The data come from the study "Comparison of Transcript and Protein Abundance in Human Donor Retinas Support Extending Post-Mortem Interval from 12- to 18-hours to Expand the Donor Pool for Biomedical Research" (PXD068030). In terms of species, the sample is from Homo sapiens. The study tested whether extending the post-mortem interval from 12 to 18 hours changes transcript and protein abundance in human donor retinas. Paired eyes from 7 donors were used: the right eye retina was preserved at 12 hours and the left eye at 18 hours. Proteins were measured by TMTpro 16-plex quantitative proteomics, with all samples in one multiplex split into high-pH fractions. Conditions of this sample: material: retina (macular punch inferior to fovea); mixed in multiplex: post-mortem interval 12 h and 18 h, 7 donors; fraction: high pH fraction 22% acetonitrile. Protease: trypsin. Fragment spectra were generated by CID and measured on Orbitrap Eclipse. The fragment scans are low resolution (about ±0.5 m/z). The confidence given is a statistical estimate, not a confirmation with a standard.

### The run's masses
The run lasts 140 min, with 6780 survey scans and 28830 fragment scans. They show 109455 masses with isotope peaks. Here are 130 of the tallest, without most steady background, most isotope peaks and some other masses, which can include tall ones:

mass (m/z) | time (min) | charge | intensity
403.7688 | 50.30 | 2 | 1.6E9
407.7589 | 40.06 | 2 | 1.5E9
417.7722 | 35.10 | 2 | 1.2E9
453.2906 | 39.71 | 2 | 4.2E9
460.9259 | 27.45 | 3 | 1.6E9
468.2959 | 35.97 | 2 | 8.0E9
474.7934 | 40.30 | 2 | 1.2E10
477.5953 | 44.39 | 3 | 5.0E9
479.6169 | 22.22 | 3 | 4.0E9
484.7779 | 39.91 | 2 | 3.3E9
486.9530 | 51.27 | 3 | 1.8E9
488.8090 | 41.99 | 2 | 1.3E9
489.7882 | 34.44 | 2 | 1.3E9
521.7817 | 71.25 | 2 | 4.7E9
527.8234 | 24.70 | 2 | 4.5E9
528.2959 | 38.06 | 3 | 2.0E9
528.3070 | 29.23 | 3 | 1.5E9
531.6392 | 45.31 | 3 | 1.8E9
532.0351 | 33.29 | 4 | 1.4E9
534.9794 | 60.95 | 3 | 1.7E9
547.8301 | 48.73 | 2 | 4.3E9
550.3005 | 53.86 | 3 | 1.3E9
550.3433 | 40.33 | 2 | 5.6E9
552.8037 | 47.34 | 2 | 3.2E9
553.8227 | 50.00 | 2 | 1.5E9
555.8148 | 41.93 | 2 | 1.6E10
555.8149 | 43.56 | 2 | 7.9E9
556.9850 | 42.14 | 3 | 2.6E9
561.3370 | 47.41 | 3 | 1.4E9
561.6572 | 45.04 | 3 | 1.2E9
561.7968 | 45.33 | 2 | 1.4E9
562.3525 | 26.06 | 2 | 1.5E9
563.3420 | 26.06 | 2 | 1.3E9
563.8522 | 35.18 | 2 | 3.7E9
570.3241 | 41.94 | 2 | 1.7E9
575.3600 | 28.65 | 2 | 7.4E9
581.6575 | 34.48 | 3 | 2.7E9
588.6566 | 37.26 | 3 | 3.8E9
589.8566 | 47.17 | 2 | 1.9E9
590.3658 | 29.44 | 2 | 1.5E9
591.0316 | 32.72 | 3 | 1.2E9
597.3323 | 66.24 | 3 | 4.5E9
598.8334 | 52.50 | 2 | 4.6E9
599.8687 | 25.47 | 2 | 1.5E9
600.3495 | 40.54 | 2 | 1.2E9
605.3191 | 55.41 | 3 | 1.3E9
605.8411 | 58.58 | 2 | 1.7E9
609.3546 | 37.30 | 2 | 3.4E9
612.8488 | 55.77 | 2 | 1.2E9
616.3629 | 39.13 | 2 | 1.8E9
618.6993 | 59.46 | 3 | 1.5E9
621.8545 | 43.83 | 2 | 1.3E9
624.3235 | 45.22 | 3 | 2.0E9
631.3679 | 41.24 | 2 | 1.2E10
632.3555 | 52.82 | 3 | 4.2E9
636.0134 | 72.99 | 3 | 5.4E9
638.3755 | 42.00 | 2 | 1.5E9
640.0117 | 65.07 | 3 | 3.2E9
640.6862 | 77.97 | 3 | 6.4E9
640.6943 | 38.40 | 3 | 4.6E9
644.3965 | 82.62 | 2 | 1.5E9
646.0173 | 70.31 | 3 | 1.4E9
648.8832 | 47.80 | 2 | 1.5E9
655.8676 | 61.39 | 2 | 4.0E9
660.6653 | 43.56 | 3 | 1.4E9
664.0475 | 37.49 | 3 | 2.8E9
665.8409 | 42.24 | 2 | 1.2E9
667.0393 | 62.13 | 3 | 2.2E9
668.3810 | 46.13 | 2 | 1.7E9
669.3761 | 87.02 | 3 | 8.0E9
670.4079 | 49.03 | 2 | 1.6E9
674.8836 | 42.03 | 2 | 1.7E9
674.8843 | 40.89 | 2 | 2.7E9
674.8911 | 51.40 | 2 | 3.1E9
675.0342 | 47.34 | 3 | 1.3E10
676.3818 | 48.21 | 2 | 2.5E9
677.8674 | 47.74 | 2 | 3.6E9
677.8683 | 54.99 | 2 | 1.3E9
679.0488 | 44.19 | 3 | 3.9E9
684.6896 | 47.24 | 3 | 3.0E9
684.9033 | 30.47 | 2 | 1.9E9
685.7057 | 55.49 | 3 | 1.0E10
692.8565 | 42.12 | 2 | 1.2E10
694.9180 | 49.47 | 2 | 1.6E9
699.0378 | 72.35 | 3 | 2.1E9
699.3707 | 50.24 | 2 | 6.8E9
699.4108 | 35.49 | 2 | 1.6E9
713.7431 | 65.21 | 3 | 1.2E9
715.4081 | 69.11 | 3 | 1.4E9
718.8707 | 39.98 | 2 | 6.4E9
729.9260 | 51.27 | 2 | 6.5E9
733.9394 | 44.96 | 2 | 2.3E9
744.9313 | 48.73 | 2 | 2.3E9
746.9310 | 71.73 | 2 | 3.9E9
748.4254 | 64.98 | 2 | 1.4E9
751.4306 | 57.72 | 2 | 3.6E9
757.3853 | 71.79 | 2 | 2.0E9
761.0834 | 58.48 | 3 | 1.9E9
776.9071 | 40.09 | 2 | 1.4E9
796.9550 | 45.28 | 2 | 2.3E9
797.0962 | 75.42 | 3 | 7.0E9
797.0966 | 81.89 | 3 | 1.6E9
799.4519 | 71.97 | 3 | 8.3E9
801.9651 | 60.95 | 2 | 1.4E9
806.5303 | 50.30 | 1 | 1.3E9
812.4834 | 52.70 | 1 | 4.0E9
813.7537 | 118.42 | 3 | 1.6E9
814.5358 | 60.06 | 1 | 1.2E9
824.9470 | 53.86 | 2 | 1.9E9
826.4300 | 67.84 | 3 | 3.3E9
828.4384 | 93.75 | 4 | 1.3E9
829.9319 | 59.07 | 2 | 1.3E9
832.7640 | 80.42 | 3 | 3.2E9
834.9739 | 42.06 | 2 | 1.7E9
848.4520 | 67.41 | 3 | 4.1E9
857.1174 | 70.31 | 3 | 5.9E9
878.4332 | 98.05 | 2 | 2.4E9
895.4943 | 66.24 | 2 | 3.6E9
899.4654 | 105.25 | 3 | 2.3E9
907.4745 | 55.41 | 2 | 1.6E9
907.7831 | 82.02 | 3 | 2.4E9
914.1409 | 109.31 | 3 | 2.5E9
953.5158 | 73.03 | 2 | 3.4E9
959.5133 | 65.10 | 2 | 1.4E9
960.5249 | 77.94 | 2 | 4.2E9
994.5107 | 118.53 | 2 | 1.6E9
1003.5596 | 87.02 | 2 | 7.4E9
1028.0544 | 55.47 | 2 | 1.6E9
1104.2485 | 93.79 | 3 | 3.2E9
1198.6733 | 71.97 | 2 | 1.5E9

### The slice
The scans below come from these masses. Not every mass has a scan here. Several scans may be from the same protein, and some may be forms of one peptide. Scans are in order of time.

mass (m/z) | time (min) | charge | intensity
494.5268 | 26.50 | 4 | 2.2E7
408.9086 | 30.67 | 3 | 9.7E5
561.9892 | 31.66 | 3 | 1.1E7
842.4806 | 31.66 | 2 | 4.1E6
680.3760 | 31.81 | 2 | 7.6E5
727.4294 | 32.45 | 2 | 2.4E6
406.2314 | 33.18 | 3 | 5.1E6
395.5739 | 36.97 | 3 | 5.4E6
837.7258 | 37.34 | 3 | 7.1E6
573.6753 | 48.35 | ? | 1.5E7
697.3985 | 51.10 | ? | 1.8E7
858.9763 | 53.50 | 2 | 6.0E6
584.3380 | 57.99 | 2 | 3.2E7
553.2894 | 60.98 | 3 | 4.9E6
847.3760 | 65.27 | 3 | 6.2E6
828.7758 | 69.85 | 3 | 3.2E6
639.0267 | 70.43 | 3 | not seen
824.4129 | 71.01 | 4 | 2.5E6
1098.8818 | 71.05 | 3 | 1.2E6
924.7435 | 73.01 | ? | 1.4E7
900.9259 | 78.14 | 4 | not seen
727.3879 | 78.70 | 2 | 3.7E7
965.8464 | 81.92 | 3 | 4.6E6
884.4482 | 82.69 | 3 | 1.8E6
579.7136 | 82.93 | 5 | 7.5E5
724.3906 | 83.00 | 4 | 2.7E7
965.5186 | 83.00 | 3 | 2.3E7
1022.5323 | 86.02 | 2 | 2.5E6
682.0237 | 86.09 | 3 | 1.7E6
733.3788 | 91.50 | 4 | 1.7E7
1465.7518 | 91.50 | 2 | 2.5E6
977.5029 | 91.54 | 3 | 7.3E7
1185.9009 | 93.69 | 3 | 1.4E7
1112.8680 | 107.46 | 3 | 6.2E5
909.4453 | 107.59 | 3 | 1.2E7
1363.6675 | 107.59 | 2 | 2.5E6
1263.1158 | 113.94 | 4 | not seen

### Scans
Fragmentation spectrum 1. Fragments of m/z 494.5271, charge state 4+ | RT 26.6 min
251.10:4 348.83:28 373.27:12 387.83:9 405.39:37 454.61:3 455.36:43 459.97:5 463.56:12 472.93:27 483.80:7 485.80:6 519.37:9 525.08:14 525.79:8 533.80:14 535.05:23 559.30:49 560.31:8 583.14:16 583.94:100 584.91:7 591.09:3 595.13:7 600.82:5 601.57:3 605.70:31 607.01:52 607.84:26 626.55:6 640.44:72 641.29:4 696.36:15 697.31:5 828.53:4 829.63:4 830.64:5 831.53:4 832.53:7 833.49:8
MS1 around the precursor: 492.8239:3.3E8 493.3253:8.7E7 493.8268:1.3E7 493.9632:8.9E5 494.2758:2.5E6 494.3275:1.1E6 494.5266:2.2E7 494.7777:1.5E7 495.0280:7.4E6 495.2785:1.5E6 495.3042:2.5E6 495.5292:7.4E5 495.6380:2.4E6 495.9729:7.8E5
Hits:
1. (tmtpro)-K(tmtpro)GDQELHGEPTR [0.99]
Source protein: Cell adhesion molecule 3 (CADM3, Q8N126)
Peak annotations: {"y6++": 348.83, "y3+": 373.27, "y7++": 405.39, "b3++": 455.36, "b4++": 519.37, "y9++": 533.80, "b9+++": 535.05, "y5+": 559.30, "y5+ isotope": 560.31, "b5++": 583.94, "b6++": 640.44, "y6+": 696.36, "y6+ isotope": 697.31}

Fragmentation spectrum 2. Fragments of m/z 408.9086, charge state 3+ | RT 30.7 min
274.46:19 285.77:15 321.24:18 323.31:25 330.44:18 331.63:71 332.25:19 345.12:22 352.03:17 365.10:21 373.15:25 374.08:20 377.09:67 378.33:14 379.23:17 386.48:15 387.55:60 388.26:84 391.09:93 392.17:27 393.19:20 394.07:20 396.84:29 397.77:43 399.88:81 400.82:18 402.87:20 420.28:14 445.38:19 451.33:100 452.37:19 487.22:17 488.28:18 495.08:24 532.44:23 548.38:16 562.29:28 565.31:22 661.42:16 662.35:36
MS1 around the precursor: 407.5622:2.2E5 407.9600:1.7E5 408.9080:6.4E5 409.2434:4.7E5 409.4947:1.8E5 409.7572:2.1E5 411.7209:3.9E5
Hits:
1. (tmtpro)-M(ox)LLPQFR [0.80]
Source protein: Tudor domain-containing protein 6 (TDRD6, O60522), if the peptide is right
Peak annotations: {"y6++": 387.55, "b4++": 388.26, "b2+": 565.31}

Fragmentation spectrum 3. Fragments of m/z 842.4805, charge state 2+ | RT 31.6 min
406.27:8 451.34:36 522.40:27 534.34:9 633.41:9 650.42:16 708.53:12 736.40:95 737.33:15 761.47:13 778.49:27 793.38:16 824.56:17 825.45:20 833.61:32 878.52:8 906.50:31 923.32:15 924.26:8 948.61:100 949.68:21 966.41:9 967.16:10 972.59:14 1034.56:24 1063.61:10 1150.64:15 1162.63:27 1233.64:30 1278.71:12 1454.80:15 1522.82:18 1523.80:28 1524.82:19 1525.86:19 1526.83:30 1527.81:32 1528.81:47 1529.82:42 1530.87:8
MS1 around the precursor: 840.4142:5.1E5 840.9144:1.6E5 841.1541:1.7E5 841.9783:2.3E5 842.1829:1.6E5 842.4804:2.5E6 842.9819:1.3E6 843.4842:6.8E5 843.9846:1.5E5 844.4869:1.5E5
Hits:
1. (tmtpro)-TQSDGIQQAK(tmtpro) [0.99]
Source protein: Protein cereblon (CRBN, Q96SW2)
Peak annotations: {"b1+": 406.27, "y1+": 451.34, "y2+": 522.40, "b2+": 534.34, "y3-NH3+": 633.41, "y3+": 650.42, "b4+": 736.40, "b4+ isotope": 737.33, "y4-NH3+": 761.47, "y4+": 778.49, "b5+": 793.38, "parent-H2O++": 833.61, "a6+": 878.52, "b6+": 906.50, "y6+": 948.61, "y6+ isotope": 949.68, "b7+": 1034.56, "y7+": 1063.61, "y8+": 1150.64, "b8+": 1162.63, "b9+": 1233.64, "y9+": 1278.71}

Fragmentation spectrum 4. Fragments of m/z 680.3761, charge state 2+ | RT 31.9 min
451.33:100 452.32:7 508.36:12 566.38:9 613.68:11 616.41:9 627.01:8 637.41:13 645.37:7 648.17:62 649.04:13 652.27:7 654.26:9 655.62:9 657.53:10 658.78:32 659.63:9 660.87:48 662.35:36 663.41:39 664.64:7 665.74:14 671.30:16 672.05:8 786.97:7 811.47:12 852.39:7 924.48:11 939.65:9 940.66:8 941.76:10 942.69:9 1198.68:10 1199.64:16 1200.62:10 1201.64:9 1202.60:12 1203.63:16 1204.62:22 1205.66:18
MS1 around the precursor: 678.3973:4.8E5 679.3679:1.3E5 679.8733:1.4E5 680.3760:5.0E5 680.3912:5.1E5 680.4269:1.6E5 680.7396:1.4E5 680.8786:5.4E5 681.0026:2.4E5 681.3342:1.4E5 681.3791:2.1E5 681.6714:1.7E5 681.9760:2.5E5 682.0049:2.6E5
Hits:
1. (tmtpro)-MTGEEGK(tmtpro) [0.60]
2. (tmtpro)-MGETEGK(tmtpro) [0.35]
More than one sequence is compatible with the scan.
Source protein: Telomere-associated protein RIF1 (RIF1, Q5UIP0), if the peptide is right
Peak annotations (best match): {"y1+": 451.33, "y1+ isotope": 452.32, "y2+": 508.36, "a3+": 566.38, "y3+": 637.41, "parent-H2O++": 671.30, "b5+": 852.39, "y6+": 924.48}

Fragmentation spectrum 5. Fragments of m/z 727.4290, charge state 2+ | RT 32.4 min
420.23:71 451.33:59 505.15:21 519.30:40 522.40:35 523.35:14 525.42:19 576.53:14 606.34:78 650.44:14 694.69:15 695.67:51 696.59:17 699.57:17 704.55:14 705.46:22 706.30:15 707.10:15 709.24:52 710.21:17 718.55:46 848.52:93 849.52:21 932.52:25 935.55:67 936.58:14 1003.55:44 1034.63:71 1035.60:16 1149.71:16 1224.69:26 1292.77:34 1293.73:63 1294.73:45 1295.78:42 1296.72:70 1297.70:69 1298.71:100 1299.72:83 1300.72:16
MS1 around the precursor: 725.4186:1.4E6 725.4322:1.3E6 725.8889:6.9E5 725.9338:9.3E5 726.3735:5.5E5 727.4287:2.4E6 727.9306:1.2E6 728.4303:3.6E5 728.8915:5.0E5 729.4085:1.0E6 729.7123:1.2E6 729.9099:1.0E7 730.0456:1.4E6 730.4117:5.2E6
Hits:
1. (tmtpro)-DVSPTQAK(tmtpro) [0.99]
Source protein: Conserved oligomeric Golgi complex subunit 1 (COG1, Q8WTW3)
Peak annotations: {"b1+": 420.23, "y1+": 451.33, "b2+": 519.30, "y2+": 522.40, "y2+ isotope": 523.35, "b3+": 606.34, "y3+": 650.44, "parent-H2O++": 718.55, "y5+": 848.52, "y5+ isotope": 849.52, "b6+": 932.52, "y6+": 935.55, "y6+ isotope": 936.58, "b7+": 1003.55, "y7+": 1034.63, "y7+ isotope": 1035.60}

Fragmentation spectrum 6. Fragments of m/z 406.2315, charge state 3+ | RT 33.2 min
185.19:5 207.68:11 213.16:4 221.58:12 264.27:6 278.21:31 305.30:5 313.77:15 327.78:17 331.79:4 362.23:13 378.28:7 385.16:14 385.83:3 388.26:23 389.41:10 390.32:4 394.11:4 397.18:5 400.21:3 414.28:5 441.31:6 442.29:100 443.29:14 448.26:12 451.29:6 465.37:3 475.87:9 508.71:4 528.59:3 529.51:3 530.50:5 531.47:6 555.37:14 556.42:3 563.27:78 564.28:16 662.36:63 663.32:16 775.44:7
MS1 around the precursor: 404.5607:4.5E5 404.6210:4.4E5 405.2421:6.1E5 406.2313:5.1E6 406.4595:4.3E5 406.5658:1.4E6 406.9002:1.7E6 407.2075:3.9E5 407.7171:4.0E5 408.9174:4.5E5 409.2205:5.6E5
Hits:
1. (tmtpro)-HIVDC(cam)IR [0.99]
Source protein: Conserved oligomeric Golgi complex subunit 1 (COG1, Q8WTW3)
Peak annotations: {"b1++": 221.58, "b2++": 278.21, "b3++": 327.78, "y5++": 331.79, "b4++": 385.16, "y6++": 388.26, "a1+": 414.28, "b1+": 442.29, "b1+ isotope": 443.29, "y3+": 448.26, "b5++": 465.37, "b2+": 555.37, "b2+ isotope": 556.42, "y4+": 563.27, "y4+ isotope": 564.28, "y5+": 662.36, "y5+ isotope": 663.32, "y6+": 775.44}

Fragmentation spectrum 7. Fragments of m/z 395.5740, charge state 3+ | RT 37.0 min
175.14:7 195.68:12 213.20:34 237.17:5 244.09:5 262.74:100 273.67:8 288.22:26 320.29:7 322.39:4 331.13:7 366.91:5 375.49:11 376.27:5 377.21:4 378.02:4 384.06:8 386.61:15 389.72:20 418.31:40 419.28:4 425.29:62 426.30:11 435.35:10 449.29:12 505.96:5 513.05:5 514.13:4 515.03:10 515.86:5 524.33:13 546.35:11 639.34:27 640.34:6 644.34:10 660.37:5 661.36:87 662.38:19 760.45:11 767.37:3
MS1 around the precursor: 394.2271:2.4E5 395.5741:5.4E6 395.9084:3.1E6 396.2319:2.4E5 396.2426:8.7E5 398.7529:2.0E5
Hits:
1. (tmtpro)-IQDVHLR [0.99]
Source protein: Intermembrane lipid transfer protein VPS13D (VPS13D, Q5THJ4)
Peak annotations: {"y1+": 175.14, "y3++": 213.20, "y4++": 262.74, "y2+": 288.22, "y5++": 320.29, "parent-H2O+++": 389.72, "b1+": 418.31, "b1+ isotope": 419.28, "y3+": 425.29, "y3+ isotope": 426.30, "b5++": 449.29, "b6++": 505.96, "y4+": 524.33, "b2+": 546.35, "y5+": 639.34, "y5+ isotope": 640.34, "b3-NH3+": 644.34, "b3+": 661.36, "b3+ isotope": 662.38, "b4+": 760.45, "y6+": 767.37}

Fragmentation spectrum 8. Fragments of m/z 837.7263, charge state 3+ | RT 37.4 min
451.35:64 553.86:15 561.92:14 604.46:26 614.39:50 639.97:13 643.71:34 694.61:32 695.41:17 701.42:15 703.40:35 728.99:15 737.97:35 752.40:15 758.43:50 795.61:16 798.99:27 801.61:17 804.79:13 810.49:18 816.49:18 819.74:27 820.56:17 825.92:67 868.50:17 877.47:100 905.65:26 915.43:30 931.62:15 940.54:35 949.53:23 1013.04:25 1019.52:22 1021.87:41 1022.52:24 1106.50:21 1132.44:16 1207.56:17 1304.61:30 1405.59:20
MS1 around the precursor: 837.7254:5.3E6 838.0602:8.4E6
Hits:
1. (tmtpro)-SDSGTYGC(cam)TATSNM(ox)GSYK(tmtpro) [0.99]
Source protein: Cell adhesion molecule 3 (CADM3, Q8N126)
Peak annotations: {"y1+": 451.35, "y7++": 553.86, "y8++": 604.46, "y2+": 614.39, "y9++": 639.97, "b10-H2O++": 643.71, "b11-H2O++": 694.61, "y3+": 701.42, "b11++": 703.40, "b12-H2O++": 737.97, "b5+": 752.40, "y4+": 758.43, "y12++": 798.99, "b14-H2O++": 868.50, "b14++": 877.47, "y5+ or b15++": 905.65, "b6+": 915.43, "b16-H2O++": 940.54, "b16++": 949.53, "y6+": 1019.52, "b17-H2O++": 1021.87, "y7+": 1106.50, "b8+": 1132.44, "y8+": 1207.56, "b10+": 1304.61, "b11+": 1405.59}

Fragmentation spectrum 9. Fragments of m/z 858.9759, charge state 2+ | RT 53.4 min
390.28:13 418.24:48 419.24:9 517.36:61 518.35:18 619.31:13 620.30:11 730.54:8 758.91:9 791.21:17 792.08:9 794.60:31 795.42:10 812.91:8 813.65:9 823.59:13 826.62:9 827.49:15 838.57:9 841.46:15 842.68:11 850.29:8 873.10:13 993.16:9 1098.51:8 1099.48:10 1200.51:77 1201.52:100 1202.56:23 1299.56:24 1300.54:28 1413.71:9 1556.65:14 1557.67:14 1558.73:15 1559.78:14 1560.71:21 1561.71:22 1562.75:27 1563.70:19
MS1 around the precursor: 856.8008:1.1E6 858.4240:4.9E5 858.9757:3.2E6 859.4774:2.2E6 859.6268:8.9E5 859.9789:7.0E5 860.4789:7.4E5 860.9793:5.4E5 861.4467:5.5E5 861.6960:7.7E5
Hits:
1. (tmtpro)-LVPLNQESVEER [0.90]
Source protein: Nuclear pore complex protein Nup93 (NUP93, Q8N1F7)
Peak annotations: {"a1+": 390.28, "b1+": 418.24, "b1+ isotope": 419.24, "b2+": 517.36, "b2+ isotope": 518.35, "y5+": 619.31, "b5-H2O+": 823.59, "b5+": 841.46, "b7+": 1098.51, "y10+": 1200.51, "y11+": 1299.56, "b10+": 1413.71}

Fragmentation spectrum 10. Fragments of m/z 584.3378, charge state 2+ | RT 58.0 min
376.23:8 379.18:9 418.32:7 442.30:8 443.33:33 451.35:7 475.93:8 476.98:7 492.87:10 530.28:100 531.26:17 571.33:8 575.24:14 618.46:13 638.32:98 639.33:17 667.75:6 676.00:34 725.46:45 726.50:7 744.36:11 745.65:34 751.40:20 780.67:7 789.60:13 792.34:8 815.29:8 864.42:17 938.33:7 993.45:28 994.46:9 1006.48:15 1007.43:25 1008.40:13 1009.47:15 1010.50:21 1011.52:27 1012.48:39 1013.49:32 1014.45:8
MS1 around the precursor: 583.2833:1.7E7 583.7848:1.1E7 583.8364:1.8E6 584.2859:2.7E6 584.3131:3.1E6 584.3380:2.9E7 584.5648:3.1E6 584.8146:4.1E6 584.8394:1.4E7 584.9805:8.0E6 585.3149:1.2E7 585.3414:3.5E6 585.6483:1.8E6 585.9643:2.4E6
Hits:
1. (tmtpro)-AFDIIER [0.70]
Source protein: Nuclear pore complex protein Nup93 (NUP93, Q8N1F7), if the peptide is right
Peak annotations: {"b1+": 376.23, "y4+": 530.28, "y4+ isotope": 531.26, "parent-H2O++": 575.24, "b3+": 638.32, "b3+ isotope": 639.33, "b4+": 751.40, "y6+": 792.34, "b5+": 864.42, "b6+": 993.45, "b6+ isotope": 994.46}

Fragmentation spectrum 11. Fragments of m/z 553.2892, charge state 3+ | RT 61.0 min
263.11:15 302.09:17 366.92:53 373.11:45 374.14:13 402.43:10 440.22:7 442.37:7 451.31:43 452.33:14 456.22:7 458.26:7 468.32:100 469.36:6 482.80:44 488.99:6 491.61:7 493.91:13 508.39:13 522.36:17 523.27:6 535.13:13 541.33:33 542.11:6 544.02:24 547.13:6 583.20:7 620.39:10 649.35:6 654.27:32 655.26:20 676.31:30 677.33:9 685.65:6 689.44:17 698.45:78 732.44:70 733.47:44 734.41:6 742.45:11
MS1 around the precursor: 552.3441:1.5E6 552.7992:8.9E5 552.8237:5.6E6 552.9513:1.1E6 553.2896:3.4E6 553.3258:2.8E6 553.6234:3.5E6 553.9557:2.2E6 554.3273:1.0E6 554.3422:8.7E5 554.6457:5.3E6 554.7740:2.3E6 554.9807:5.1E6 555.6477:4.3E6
Hits:
1. (tmtpro)-YADAGTVQEMLR [0.90]
Source protein: Conserved oligomeric Golgi complex subunit 1 (COG1, Q8WTW3)
Peak annotations: {"a1+": 440.22, "b6++": 442.37, "y8-H2O++": 458.26, "b1+": 468.32, "b1+ isotope": 469.36, "b7-H2O++": 482.80, "y9-H2O++": 493.91, "b9++": 620.39, "b3+": 654.27, "y5+": 676.31, "y5+ isotope": 677.33, "b11++": 742.45}

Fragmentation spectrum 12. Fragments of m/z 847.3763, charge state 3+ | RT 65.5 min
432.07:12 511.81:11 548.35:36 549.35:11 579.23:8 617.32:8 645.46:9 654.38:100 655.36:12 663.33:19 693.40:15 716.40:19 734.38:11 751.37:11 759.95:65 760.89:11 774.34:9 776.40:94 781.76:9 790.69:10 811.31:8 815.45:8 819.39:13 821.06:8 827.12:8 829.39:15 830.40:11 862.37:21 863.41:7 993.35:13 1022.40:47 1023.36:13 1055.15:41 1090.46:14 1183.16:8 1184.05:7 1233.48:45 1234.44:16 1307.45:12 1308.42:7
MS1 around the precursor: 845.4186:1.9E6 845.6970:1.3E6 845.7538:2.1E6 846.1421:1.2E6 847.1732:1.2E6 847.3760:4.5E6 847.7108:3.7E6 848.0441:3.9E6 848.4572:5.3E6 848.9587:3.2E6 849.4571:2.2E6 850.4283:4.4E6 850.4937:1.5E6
Hits:
1. (tmtpro)-AGDWQC(cam)PNPGC(cam)GN(deam)QNFAWR [0.75]
2. (tmtpro)-AGDWQC(cam)PNPGC(cam)GNQ(deam)NFAWR [0.15]
The fragments leave the site open.
Source protein: RNA-binding protein EWS (EWSR1, Q01844)
Peak annotations (best match): {"y3+": 432.07, "b6++": 511.81, "b3+": 548.35, "b3+ isotope": 549.35, "y4+": 579.23, "b8++": 617.32, "y11++": 654.38, "y5+": 693.40, "b4-H2O+": 716.40, "b4+": 734.38, "y13++": 759.95, "b11++": 774.34, "b5+": 862.37, "b5+ isotope": 863.41, "y8+": 993.35, "b6+": 1022.40, "b6+ isotope": 1023.36, "b16++": 1055.15, "b17++": 1090.46, "b8+": 1233.48, "b8+ isotope": 1234.44, "y11+": 1307.45, "y11+ isotope": 1308.42}

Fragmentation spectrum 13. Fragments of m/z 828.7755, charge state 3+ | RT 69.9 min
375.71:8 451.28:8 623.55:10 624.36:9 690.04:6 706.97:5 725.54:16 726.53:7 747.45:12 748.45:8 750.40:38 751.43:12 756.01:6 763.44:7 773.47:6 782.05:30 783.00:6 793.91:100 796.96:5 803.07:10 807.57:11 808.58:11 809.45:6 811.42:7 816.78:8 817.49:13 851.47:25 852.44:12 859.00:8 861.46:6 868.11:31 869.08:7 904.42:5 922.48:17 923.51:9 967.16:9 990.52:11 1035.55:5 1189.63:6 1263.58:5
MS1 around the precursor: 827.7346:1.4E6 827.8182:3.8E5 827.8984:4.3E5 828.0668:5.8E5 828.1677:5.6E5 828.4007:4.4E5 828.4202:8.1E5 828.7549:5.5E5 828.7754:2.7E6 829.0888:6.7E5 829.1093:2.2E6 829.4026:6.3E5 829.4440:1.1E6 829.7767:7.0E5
Hits:
1. (tmtpro)-IETVNESWN(deam)ALATPSDK(tmtpro) [0.95]
Source protein: Cytoplasmic aconitate hydratase (ACO1, P21399)
Peak annotations: {"y4++": 375.71, "y1+": 451.28, "b8-H2O++": 623.55, "b9++": 690.04, "b10++": 725.54, "b4+": 747.45, "b4+ isotope": 748.45, "y4+": 750.40, "y4+ isotope": 751.43, "b11++": 782.05, "b12-H2O++": 808.58, "b12++": 817.49, "y5+": 851.47, "y5+ isotope": 852.44, "b13-H2O++": 859.00, "b5+": 861.46, "b13++": 868.11, "y6-H2O+": 904.42, "y6+": 922.48, "y6+ isotope": 923.51, "b6+": 990.52, "y7+": 1035.55, "b8+": 1263.58}

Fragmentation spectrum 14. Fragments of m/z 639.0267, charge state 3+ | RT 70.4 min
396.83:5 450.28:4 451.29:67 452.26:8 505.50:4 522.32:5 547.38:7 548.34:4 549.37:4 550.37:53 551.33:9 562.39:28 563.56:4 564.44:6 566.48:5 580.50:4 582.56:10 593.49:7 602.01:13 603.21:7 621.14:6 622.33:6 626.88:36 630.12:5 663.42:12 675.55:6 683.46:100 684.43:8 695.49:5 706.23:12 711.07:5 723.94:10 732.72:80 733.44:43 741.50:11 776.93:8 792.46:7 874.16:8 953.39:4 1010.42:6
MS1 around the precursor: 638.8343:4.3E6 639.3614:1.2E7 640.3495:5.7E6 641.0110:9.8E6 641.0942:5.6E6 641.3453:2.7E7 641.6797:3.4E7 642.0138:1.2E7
Hits:
1. (tmtpro)-EEQDFGIEIVK(tmtpro) [0.99]
Source protein: Protein cereblon (CRBN, Q96SW2)
Peak annotations: {"y4++": 396.83, "y1+": 451.29, "y1+ isotope": 452.26, "y2+": 550.37, "y2+ isotope": 551.33, "b7++": 562.39, "b8++": 626.88, "y3+": 663.42, "b9++": 683.46, "b10-H2O++": 723.94, "b10++": 732.72, "y10++": 741.50, "y4+": 792.46, "b5+": 953.39, "b6+": 1010.42}

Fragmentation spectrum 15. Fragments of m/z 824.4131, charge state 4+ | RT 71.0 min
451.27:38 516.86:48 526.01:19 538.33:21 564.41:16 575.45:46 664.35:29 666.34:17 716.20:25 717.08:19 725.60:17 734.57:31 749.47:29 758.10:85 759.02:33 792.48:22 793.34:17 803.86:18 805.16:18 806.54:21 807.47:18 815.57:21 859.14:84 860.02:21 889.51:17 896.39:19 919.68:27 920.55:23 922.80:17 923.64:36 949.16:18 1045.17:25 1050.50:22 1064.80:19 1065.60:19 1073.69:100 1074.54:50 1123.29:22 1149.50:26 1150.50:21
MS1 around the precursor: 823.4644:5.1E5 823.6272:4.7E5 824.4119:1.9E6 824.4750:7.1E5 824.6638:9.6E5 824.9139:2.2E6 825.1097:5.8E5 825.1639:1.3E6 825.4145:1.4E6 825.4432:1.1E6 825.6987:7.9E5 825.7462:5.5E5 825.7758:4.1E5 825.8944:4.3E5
Hits:
1. (tmtpro)-MEVGPTMVGDEQSDPELMQHLGASK(tmtpro) [0.99]
Source protein: GTP cyclohydrolase 1 feedback regulatory protein (GCHFR, P30047)
Peak annotations: {"y1+": 451.27, "y2+": 538.33, "b8++": 575.45, "b3+": 664.35, "y4+": 666.34, "y17+++": 716.20, "y11++": 758.10, "y12-H2O++": 806.54, "y12++": 815.57, "y13++": 859.14, "y16++": 1045.17, "b7+": 1050.50, "y17++": 1073.69, "y18++": 1123.29, "b8+": 1149.50, "b8+ isotope": 1150.50}

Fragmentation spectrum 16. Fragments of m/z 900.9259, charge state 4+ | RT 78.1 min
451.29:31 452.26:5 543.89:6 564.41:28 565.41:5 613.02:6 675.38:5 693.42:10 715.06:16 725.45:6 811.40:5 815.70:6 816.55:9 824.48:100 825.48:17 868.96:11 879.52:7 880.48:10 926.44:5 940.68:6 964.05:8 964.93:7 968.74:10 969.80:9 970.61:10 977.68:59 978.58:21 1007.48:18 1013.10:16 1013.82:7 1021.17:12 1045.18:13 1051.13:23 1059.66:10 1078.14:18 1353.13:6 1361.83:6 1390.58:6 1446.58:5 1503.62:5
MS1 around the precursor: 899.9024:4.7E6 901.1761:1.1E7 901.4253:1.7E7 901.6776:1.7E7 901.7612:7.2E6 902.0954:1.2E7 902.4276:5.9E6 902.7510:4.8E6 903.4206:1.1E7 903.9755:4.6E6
Hits:
1. (tmtpro)-SDFASNC(cam)C(cam)SINSPPLYC(cam)DSEIDAELK(tmtpro) [0.90]
Source protein: Vitamin D-binding protein (GC, P02774)
Peak annotations: {"y1+": 451.29, "y1+ isotope": 452.26, "b7++": 543.89, "y2+": 564.41, "y2+ isotope": 565.41, "y3-H2O+": 675.38, "y3+": 693.42, "b4+": 725.45, "y5+": 879.52, "y12++": 880.48, "b6+": 926.44, "y14-H2O++ or b15-H2O++": 968.74, "y14++": 977.68, "y15++": 1021.17, "b16++": 1059.66, "y16++": 1078.14, "b21++": 1361.83, "b10+": 1446.58}

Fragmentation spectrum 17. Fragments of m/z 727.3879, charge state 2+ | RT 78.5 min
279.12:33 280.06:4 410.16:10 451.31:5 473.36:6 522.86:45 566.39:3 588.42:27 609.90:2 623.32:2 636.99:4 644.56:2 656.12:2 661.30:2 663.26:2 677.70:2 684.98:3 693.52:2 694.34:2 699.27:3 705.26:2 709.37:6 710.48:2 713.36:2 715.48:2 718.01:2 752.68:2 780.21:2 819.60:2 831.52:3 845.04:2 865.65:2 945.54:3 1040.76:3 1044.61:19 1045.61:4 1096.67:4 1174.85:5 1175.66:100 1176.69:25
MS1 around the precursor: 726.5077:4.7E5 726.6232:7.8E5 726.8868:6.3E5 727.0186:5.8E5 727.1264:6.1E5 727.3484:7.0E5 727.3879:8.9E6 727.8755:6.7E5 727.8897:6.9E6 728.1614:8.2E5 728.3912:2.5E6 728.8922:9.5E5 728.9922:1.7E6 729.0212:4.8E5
Hits:
1. (tmtpro)-AVDAGLNVMPY [0.99]
Source protein: Cytoplasmic aconitate hydratase (ACO1, P21399)
Peak annotations: {"y2+": 279.12, "y3+": 410.16, "y5+": 623.32, "b6+": 831.52, "b7+": 945.54, "b8+": 1044.61, "b8+ isotope": 1045.61, "b9+": 1175.66, "b9+ isotope": 1176.69}

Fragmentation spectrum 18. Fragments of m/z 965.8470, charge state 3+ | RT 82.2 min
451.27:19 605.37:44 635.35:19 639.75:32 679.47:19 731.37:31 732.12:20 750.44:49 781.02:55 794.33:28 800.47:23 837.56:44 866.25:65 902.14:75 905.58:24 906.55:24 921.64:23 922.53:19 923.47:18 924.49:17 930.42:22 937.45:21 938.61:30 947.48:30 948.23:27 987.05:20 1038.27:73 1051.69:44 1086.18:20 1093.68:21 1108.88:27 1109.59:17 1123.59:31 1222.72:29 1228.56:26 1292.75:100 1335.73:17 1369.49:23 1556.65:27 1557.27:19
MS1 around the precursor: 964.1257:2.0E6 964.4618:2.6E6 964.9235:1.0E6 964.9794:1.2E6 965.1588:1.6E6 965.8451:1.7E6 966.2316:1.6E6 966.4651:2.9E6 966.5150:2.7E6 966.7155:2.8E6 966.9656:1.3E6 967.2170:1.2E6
Hits:
1. (tmtpro)-ELYLSHN(deam)GIEVIEGLEN(deam)NNK(tmtpro) [0.65]
2. (tmtpro)-ELYLSHN(deam)GIEVIEGLENNN(deam)K(tmtpro) [0.10]
3. (tmtpro)-ELYLSHN(deam)GIEVIEGLENN(deam)NK(tmtpro) [0.05]
The fragments leave the site open.
Source protein: Protein phosphatase 1 regulatory subunit 7 (PPP1R7, Q15435), if the peptide is right
Peak annotations (best match): {"y1+": 451.27, "y3+": 679.47, "b10++": 731.37, "b11++": 781.02, "y4+": 794.33, "b12++": 837.56, "b13++": 902.14, "y5-H2O+": 905.58, "b14-H2O++": 921.64, "b14++": 930.42, "b15++": 987.05, "b16++": 1051.69, "y7+ or y17++": 1093.68, "b17++": 1108.88, "y8+": 1222.72, "y9+": 1335.73}

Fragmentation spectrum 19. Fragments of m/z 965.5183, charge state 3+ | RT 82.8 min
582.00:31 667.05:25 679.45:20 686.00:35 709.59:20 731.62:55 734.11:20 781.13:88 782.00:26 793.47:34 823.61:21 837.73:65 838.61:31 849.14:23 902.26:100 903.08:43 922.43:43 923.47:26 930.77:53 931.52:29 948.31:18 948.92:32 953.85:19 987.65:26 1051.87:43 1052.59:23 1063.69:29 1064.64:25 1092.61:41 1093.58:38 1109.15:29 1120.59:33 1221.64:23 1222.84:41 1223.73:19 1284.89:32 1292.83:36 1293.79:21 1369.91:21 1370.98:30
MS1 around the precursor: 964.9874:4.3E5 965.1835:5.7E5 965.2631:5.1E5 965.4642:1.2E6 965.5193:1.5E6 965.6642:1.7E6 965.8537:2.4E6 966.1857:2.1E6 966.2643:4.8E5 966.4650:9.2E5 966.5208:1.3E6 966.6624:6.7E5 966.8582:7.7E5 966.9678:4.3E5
Hits:
1. (tmtpro)-ELYLSHN(deam)GIEVIEGLENNNK(tmtpro) [0.90]
Source protein: Protein phosphatase 1 regulatory subunit 7 (PPP1R7, Q15435)
Peak annotations: {"b7++": 582.00, "b9++": 667.05, "y3+": 679.45, "b10++": 731.62, "b11++": 781.13, "y4+": 793.47, "b4+": 823.61, "b12++": 837.73, "b13++": 902.26, "y5+": 922.43, "y5+ isotope": 923.47, "b14++": 930.77, "b16++": 1051.87, "y7+": 1092.61, "y8+": 1221.64, "b19++": 1222.84}

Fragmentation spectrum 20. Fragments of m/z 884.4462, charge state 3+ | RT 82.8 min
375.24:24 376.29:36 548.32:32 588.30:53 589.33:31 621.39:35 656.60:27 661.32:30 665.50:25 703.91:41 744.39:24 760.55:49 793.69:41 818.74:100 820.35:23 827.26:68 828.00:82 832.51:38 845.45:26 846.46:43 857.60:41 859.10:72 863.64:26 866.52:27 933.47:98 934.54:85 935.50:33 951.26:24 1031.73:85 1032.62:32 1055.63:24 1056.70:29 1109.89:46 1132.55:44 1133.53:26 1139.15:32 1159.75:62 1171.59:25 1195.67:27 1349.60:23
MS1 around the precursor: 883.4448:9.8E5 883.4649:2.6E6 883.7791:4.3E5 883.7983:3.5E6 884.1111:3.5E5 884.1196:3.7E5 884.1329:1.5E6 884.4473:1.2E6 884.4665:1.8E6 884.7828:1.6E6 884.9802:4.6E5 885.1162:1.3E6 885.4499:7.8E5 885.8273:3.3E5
Hits:
1. (tmtpro)-APGEPTPASFFIGDQN(deam)GDAVLSR [0.40]
Source protein: Centrosomal protein of 170 kDa protein B (CEP170B, Q9Y4F5), if the peptide is right
Peak annotations: {"y3+": 375.24, "b1+": 376.29, "b11++": 703.91, "b12++": 760.55, "y8+": 832.51, "b14++": 846.46, "b6+": 857.60, "y11+": 1132.55, "y11+ isotope": 1133.53, "b21++": 1195.67}

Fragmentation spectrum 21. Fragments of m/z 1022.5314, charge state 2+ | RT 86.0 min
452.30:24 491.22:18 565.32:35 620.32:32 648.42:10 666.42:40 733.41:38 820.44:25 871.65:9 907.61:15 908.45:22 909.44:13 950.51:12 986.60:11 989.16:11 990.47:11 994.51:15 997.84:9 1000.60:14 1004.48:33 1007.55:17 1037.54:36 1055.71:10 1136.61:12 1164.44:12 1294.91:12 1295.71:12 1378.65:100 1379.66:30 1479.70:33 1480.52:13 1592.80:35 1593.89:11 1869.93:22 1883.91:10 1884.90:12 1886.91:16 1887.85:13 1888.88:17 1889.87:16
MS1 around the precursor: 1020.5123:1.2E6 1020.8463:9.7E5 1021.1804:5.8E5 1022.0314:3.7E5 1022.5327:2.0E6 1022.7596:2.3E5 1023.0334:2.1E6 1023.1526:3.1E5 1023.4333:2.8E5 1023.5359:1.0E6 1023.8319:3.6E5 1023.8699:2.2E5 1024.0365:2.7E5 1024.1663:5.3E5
Hits:
1. (tmtpro)-FLTPEDEASVFTLDR [0.99]
Source protein: Voltage-dependent calcium channel subunit alpha-2/delta-4 (CACNA2D4, Q7Z3S7)
Peak annotations: {"b1+": 452.30, "b2+": 565.32, "b3-H2O+": 648.42, "b3+": 666.42, "y6-NH3+": 733.41, "y7-NH3+": 820.44, "y8+": 908.45, "y8+ isotope": 909.44, "b6-NH3+": 990.47, "b6+": 1007.55, "y9+": 1037.54, "b7+": 1136.61, "y12+": 1378.65, "y12+ isotope": 1379.66, "y13+": 1479.70, "y13+ isotope": 1480.52, "y14+": 1592.80, "y14+ isotope": 1593.89, "b14+": 1869.93}

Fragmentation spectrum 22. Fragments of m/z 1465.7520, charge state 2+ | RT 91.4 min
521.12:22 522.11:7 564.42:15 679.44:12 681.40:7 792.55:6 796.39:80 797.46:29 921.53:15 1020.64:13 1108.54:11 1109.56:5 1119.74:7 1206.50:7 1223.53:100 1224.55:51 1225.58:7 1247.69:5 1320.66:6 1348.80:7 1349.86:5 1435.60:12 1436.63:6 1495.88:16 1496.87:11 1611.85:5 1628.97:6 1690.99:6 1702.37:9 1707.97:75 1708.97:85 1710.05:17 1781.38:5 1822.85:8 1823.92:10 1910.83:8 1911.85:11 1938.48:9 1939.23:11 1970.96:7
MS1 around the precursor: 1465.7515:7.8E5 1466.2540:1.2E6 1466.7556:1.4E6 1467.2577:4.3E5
Hits:
1. (tmtpro)-DFNDPSQDPDFTQVVELDLK(tmtpro) [0.99]
Source protein: Cytoplasmic aconitate hydratase (ACO1, P21399)
Peak annotations: {"y2+": 564.42, "y3+": 679.44, "b3+": 681.40, "y4+": 792.55, "b4+": 796.39, "b4+ isotope": 797.46, "y5+": 921.53, "y6+": 1020.64, "b7+": 1108.54, "b7+ isotope": 1109.56, "y7+": 1119.74, "b8-NH3+": 1206.50, "b8+": 1223.53, "b8+ isotope": 1224.55, "y8+": 1247.69, "b9+": 1320.66, "y9+": 1348.80, "y9+ isotope": 1349.86, "b10+": 1435.60, "b10+ isotope": 1436.63, "y10+": 1495.88, "y10+ isotope": 1496.87, "y12-NH3+": 1690.99, "y12+": 1707.97, "y12+ isotope": 1708.97, "y13+": 1822.85, "y13+ isotope": 1823.92, "b14+": 1910.83, "b14+ isotope": 1911.85}

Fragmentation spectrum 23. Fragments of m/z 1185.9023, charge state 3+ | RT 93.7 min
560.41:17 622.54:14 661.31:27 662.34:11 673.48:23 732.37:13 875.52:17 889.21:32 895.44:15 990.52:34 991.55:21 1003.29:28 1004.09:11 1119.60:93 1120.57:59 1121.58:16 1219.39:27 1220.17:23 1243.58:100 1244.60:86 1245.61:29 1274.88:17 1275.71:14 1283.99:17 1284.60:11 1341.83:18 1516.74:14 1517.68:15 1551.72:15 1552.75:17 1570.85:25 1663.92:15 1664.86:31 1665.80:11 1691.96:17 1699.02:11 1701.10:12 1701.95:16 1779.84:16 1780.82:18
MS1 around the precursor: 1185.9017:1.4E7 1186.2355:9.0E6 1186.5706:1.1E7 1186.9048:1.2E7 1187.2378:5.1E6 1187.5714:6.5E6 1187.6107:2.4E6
Hits:
1. (tmtpro)-GVVISDDEPGYDLDLFC(cam)IPNHYAEDLER [0.99]
Source protein: Hypoxanthine-guanine phosphoribosyltransferase (HPRT1, P00492)
Peak annotations: {"b3+": 560.41, "y10++": 622.54, "y5+": 661.31, "y5+ isotope": 662.34, "b4+": 673.48, "y6+": 732.37, "b6+": 875.52, "y14++": 889.21, "y7+": 895.44, "b7+": 990.52, "b7+ isotope": 991.55, "y16++": 1003.29, "b8+": 1119.60, "b8+ isotope": 1120.57, "y20++": 1219.39, "y10+": 1243.58, "y10+ isotope": 1244.60, "y21++": 1283.99, "y12+": 1516.74, "y12+ isotope": 1517.68, "b12+": 1551.72, "b12+ isotope": 1552.75, "y13+": 1663.92, "b13+": 1664.86, "b13+ isotope": 1665.80, "b14+": 1779.84, "b14+ isotope": 1780.82}

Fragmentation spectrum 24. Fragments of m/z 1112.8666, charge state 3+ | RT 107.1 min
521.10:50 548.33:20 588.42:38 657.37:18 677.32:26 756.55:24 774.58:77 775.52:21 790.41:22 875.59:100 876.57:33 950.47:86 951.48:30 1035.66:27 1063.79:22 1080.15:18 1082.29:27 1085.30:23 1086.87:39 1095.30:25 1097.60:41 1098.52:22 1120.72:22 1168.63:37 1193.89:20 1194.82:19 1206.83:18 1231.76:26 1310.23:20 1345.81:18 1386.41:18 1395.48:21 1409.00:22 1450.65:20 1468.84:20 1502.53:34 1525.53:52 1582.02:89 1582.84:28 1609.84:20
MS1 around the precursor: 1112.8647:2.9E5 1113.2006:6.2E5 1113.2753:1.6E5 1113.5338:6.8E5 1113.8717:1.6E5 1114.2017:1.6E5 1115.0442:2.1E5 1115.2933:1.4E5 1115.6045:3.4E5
Hits:
1. (tmtpro)-ALVSVTPDEETYDEEDAAFC(cam)LEM(ox)LLR [0.90]
Source protein: Golgi-specific brefeldin A-resistance guanine nucleotide exchange factor 1 (GBF1, Q92538)
Peak annotations: {"y4+": 548.33, "b3+": 588.42, "b4-H2O+": 657.37, "y5+": 677.32, "b5-H2O+": 756.55, "b5+": 774.58, "b5+ isotope": 775.52, "y6+": 790.41, "b6+": 875.59, "b6+ isotope": 876.57, "y7+": 950.47, "y7+ isotope": 951.48, "b17++": 1085.30, "y8+": 1097.60, "y8+ isotope": 1098.52, "b18++": 1120.72, "y9+": 1168.63, "b19++": 1193.89, "y20++": 1231.76, "b10+": 1345.81, "b22-H2O++": 1386.41, "b22++": 1395.48, "b23++": 1468.84, "b24++": 1525.53, "b25++": 1582.02, "b12+": 1609.84}

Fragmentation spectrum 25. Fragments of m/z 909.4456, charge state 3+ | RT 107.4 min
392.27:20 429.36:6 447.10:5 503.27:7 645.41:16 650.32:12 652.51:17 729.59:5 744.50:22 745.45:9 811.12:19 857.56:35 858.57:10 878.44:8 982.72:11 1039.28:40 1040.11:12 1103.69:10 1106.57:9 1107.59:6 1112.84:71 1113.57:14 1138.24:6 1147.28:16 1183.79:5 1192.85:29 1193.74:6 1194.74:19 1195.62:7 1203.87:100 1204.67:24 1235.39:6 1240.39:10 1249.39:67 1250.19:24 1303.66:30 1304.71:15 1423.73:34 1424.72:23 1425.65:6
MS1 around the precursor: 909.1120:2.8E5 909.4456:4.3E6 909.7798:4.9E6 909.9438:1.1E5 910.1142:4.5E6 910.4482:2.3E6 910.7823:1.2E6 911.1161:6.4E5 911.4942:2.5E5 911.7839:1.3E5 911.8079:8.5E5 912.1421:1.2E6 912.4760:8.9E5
Hits:
1. (tmtpro)-SPGVVISDDEPGYDLDLFC(cam)IPN [0.90]
Source protein: Hypoxanthine-guanine phosphoribosyltransferase (HPRT1, P00492)
Peak annotations: {"b1+": 392.27, "b6++": 429.36, "y4+": 503.27, "b4+": 645.41, "y5+": 650.32, "b10++": 652.51, "b12++": 729.59, "b5+": 744.50, "b5+ isotope": 745.45, "b13++": 811.12, "b6+": 857.56, "b6+ isotope": 858.57, "y7+": 878.44, "b16++": 982.72, "b17++": 1039.28, "b18-H2O++": 1103.69, "y9+": 1106.57, "y9+ isotope": 1107.59, "b18++": 1112.84, "b19-H2O++": 1183.79, "b19++": 1192.85, "b20-H2O++": 1240.39, "b20++": 1249.39, "b10+": 1303.66, "b10+ isotope": 1304.71, "y12+": 1423.73, "y12+ isotope": 1424.72}

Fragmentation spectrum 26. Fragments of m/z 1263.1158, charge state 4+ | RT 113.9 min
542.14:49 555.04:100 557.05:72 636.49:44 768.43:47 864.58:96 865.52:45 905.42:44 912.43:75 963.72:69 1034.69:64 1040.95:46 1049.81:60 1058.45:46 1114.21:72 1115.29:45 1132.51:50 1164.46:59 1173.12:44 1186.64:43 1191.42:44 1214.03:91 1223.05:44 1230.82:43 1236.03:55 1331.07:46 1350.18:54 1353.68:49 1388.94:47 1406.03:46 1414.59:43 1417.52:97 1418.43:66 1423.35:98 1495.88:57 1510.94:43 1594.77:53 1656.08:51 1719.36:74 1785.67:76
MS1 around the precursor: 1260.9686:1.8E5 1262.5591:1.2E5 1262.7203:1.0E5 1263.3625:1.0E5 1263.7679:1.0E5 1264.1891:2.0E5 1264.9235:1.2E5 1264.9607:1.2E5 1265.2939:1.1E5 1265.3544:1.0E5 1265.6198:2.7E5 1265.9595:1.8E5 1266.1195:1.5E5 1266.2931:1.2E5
Hits:
1. (tmtpro)-TSK(tmtpro)PDEAETNMLTAEMDNFVC(cam)DTVEMSTEEGIIDANK(tmtpro) at M+1 [0.60]
Source protein: Telomere-associated protein RIF1 (RIF1, Q5UIP0), if the peptide is right
Peak annotations: {"y3+": 636.49, "y5+": 864.58, "y5+ isotope": 865.52, "b12++": 963.72, "y7+": 1034.69, "b14++": 1049.81, "b15++": 1114.21, "b20++": 1417.52, "b25++": 1719.36}

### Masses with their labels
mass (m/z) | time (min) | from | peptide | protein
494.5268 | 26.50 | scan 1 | (tmtpro)-K(tmtpro)GDQELHGEPTR | CADM3
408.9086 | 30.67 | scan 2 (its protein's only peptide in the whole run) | (tmtpro)-M(ox)LLPQFR (uncertain) | TDRD6, if the peptide is right (rests on one peptide)
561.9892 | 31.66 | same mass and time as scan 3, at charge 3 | (tmtpro)-TQSDGIQQAK(tmtpro) | CRBN
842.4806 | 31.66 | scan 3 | (tmtpro)-TQSDGIQQAK(tmtpro) | CRBN
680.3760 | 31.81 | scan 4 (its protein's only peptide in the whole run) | (tmtpro)-MTGEEGK(tmtpro) (uncertain) | RIF1, if the peptide is right (rests on one peptide)
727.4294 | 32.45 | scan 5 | (tmtpro)-DVSPTQAK(tmtpro) | COG1
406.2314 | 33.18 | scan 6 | (tmtpro)-HIVDC(cam)IR | COG1
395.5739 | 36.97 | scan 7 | (tmtpro)-IQDVHLR | VPS13D
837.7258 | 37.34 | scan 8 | (tmtpro)-SDSGTYGC(cam)TATSNM(ox)GSYK(tmtpro) | CADM3
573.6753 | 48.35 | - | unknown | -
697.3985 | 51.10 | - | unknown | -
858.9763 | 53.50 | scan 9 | (tmtpro)-LVPLNQESVEER | NUP93
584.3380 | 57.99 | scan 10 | (tmtpro)-AFDIIER (uncertain) | NUP93, if the peptide is right
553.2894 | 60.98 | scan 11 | (tmtpro)-YADAGTVQEMLR | COG1
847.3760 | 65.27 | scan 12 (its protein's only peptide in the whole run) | (tmtpro)-AGDWQC(cam)PNPGC(cam)GN(deam)QNFAWR (site uncertain) | EWSR1 (rests on one peptide)
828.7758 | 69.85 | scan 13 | (tmtpro)-IETVNESWN(deam)ALATPSDK(tmtpro) | ACO1
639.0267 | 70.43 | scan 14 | (tmtpro)-EEQDFGIEIVK(tmtpro) | CRBN
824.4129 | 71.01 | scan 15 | (tmtpro)-MEVGPTMVGDEQSDPELMQHLGASK(tmtpro) | GCHFR
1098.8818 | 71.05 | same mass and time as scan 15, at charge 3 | (tmtpro)-MEVGPTMVGDEQSDPELMQHLGASK(tmtpro) | GCHFR
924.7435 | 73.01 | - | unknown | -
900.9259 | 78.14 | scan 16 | (tmtpro)-SDFASNC(cam)C(cam)SINSPPLYC(cam)DSEIDAELK(tmtpro) | GC
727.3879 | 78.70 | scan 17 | (tmtpro)-AVDAGLNVMPY | ACO1
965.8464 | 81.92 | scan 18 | (tmtpro)-ELYLSHN(deam)GIEVIEGLEN(deam)NNK(tmtpro) (uncertain) | PPP1R7, if the peptide is right
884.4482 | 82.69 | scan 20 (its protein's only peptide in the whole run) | (tmtpro)-APGEPTPASFFIGDQN(deam)GDAVLSR (only a guess) | CEP170B, if the peptide is right (rests on one peptide)
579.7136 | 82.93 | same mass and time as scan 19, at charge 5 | (tmtpro)-ELYLSHN(deam)GIEVIEGLENNNK(tmtpro) | PPP1R7
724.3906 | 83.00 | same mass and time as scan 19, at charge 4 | (tmtpro)-ELYLSHN(deam)GIEVIEGLENNNK(tmtpro) | PPP1R7
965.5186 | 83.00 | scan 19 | (tmtpro)-ELYLSHN(deam)GIEVIEGLENNNK(tmtpro) | PPP1R7
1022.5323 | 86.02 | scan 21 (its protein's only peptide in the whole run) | (tmtpro)-FLTPEDEASVFTLDR | CACNA2D4 (rests on one peptide)
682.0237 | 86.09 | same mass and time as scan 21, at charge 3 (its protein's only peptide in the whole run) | (tmtpro)-FLTPEDEASVFTLDR | CACNA2D4 (rests on one peptide)
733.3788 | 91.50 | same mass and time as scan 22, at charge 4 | (tmtpro)-DFNDPSQDPDFTQVVELDLK(tmtpro) | ACO1
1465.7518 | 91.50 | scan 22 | (tmtpro)-DFNDPSQDPDFTQVVELDLK(tmtpro) | ACO1
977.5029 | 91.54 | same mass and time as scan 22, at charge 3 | (tmtpro)-DFNDPSQDPDFTQVVELDLK(tmtpro) | ACO1
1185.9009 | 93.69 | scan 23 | (tmtpro)-GVVISDDEPGYDLDLFC(cam)IPNHYAEDLER | HPRT1
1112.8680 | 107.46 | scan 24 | (tmtpro)-ALVSVTPDEETYDEEDAAFC(cam)LEM(ox)LLR | GBF1
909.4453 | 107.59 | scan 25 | (tmtpro)-SPGVVISDDEPGYDLDLFC(cam)IPN | HPRT1
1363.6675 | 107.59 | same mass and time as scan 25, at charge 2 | (tmtpro)-SPGVVISDDEPGYDLDLFC(cam)IPN | HPRT1
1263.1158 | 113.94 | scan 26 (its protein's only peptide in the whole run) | (tmtpro)-TSK(tmtpro)PDEAETNMLTAEMDNFVC(cam)DTVEMSTEEGIIDANK(tmtpro) at M+1 (uncertain) | RIF1, if the peptide is right (rests on one peptide)

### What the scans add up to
- Scans 1 and 8: 2 peptides of Cell adhesion molecule 3 (CADM3, Q8N126). These scans cover residues 167-178 and 292-309 of its 398 residues.
- Scans 3 and 14: 2 peptides of Protein cereblon (CRBN, Q96SW2). These scans cover residues 146-156 and 172-181 of its 442 residues.
- Scans 5, 6 and 11: 3 peptides of Conserved oligomeric Golgi complex subunit 1 (COG1, Q8WTW3). These scans cover residues 546-553, 560-571 and 580-586 of its 980 residues.
- Scans 13, 17 and 22: 3 peptides of Cytoplasmic aconitate hydratase (ACO1, P21399). These scans cover residues 345-364, 456-466 and 616-632 of its 889 residues.
- Scans 23 and 25: 2 peptides of Hypoxanthine-guanine phosphoribosyltransferase (HPRT1, P00492). These scans cover residues 5-34 of its 218 residues.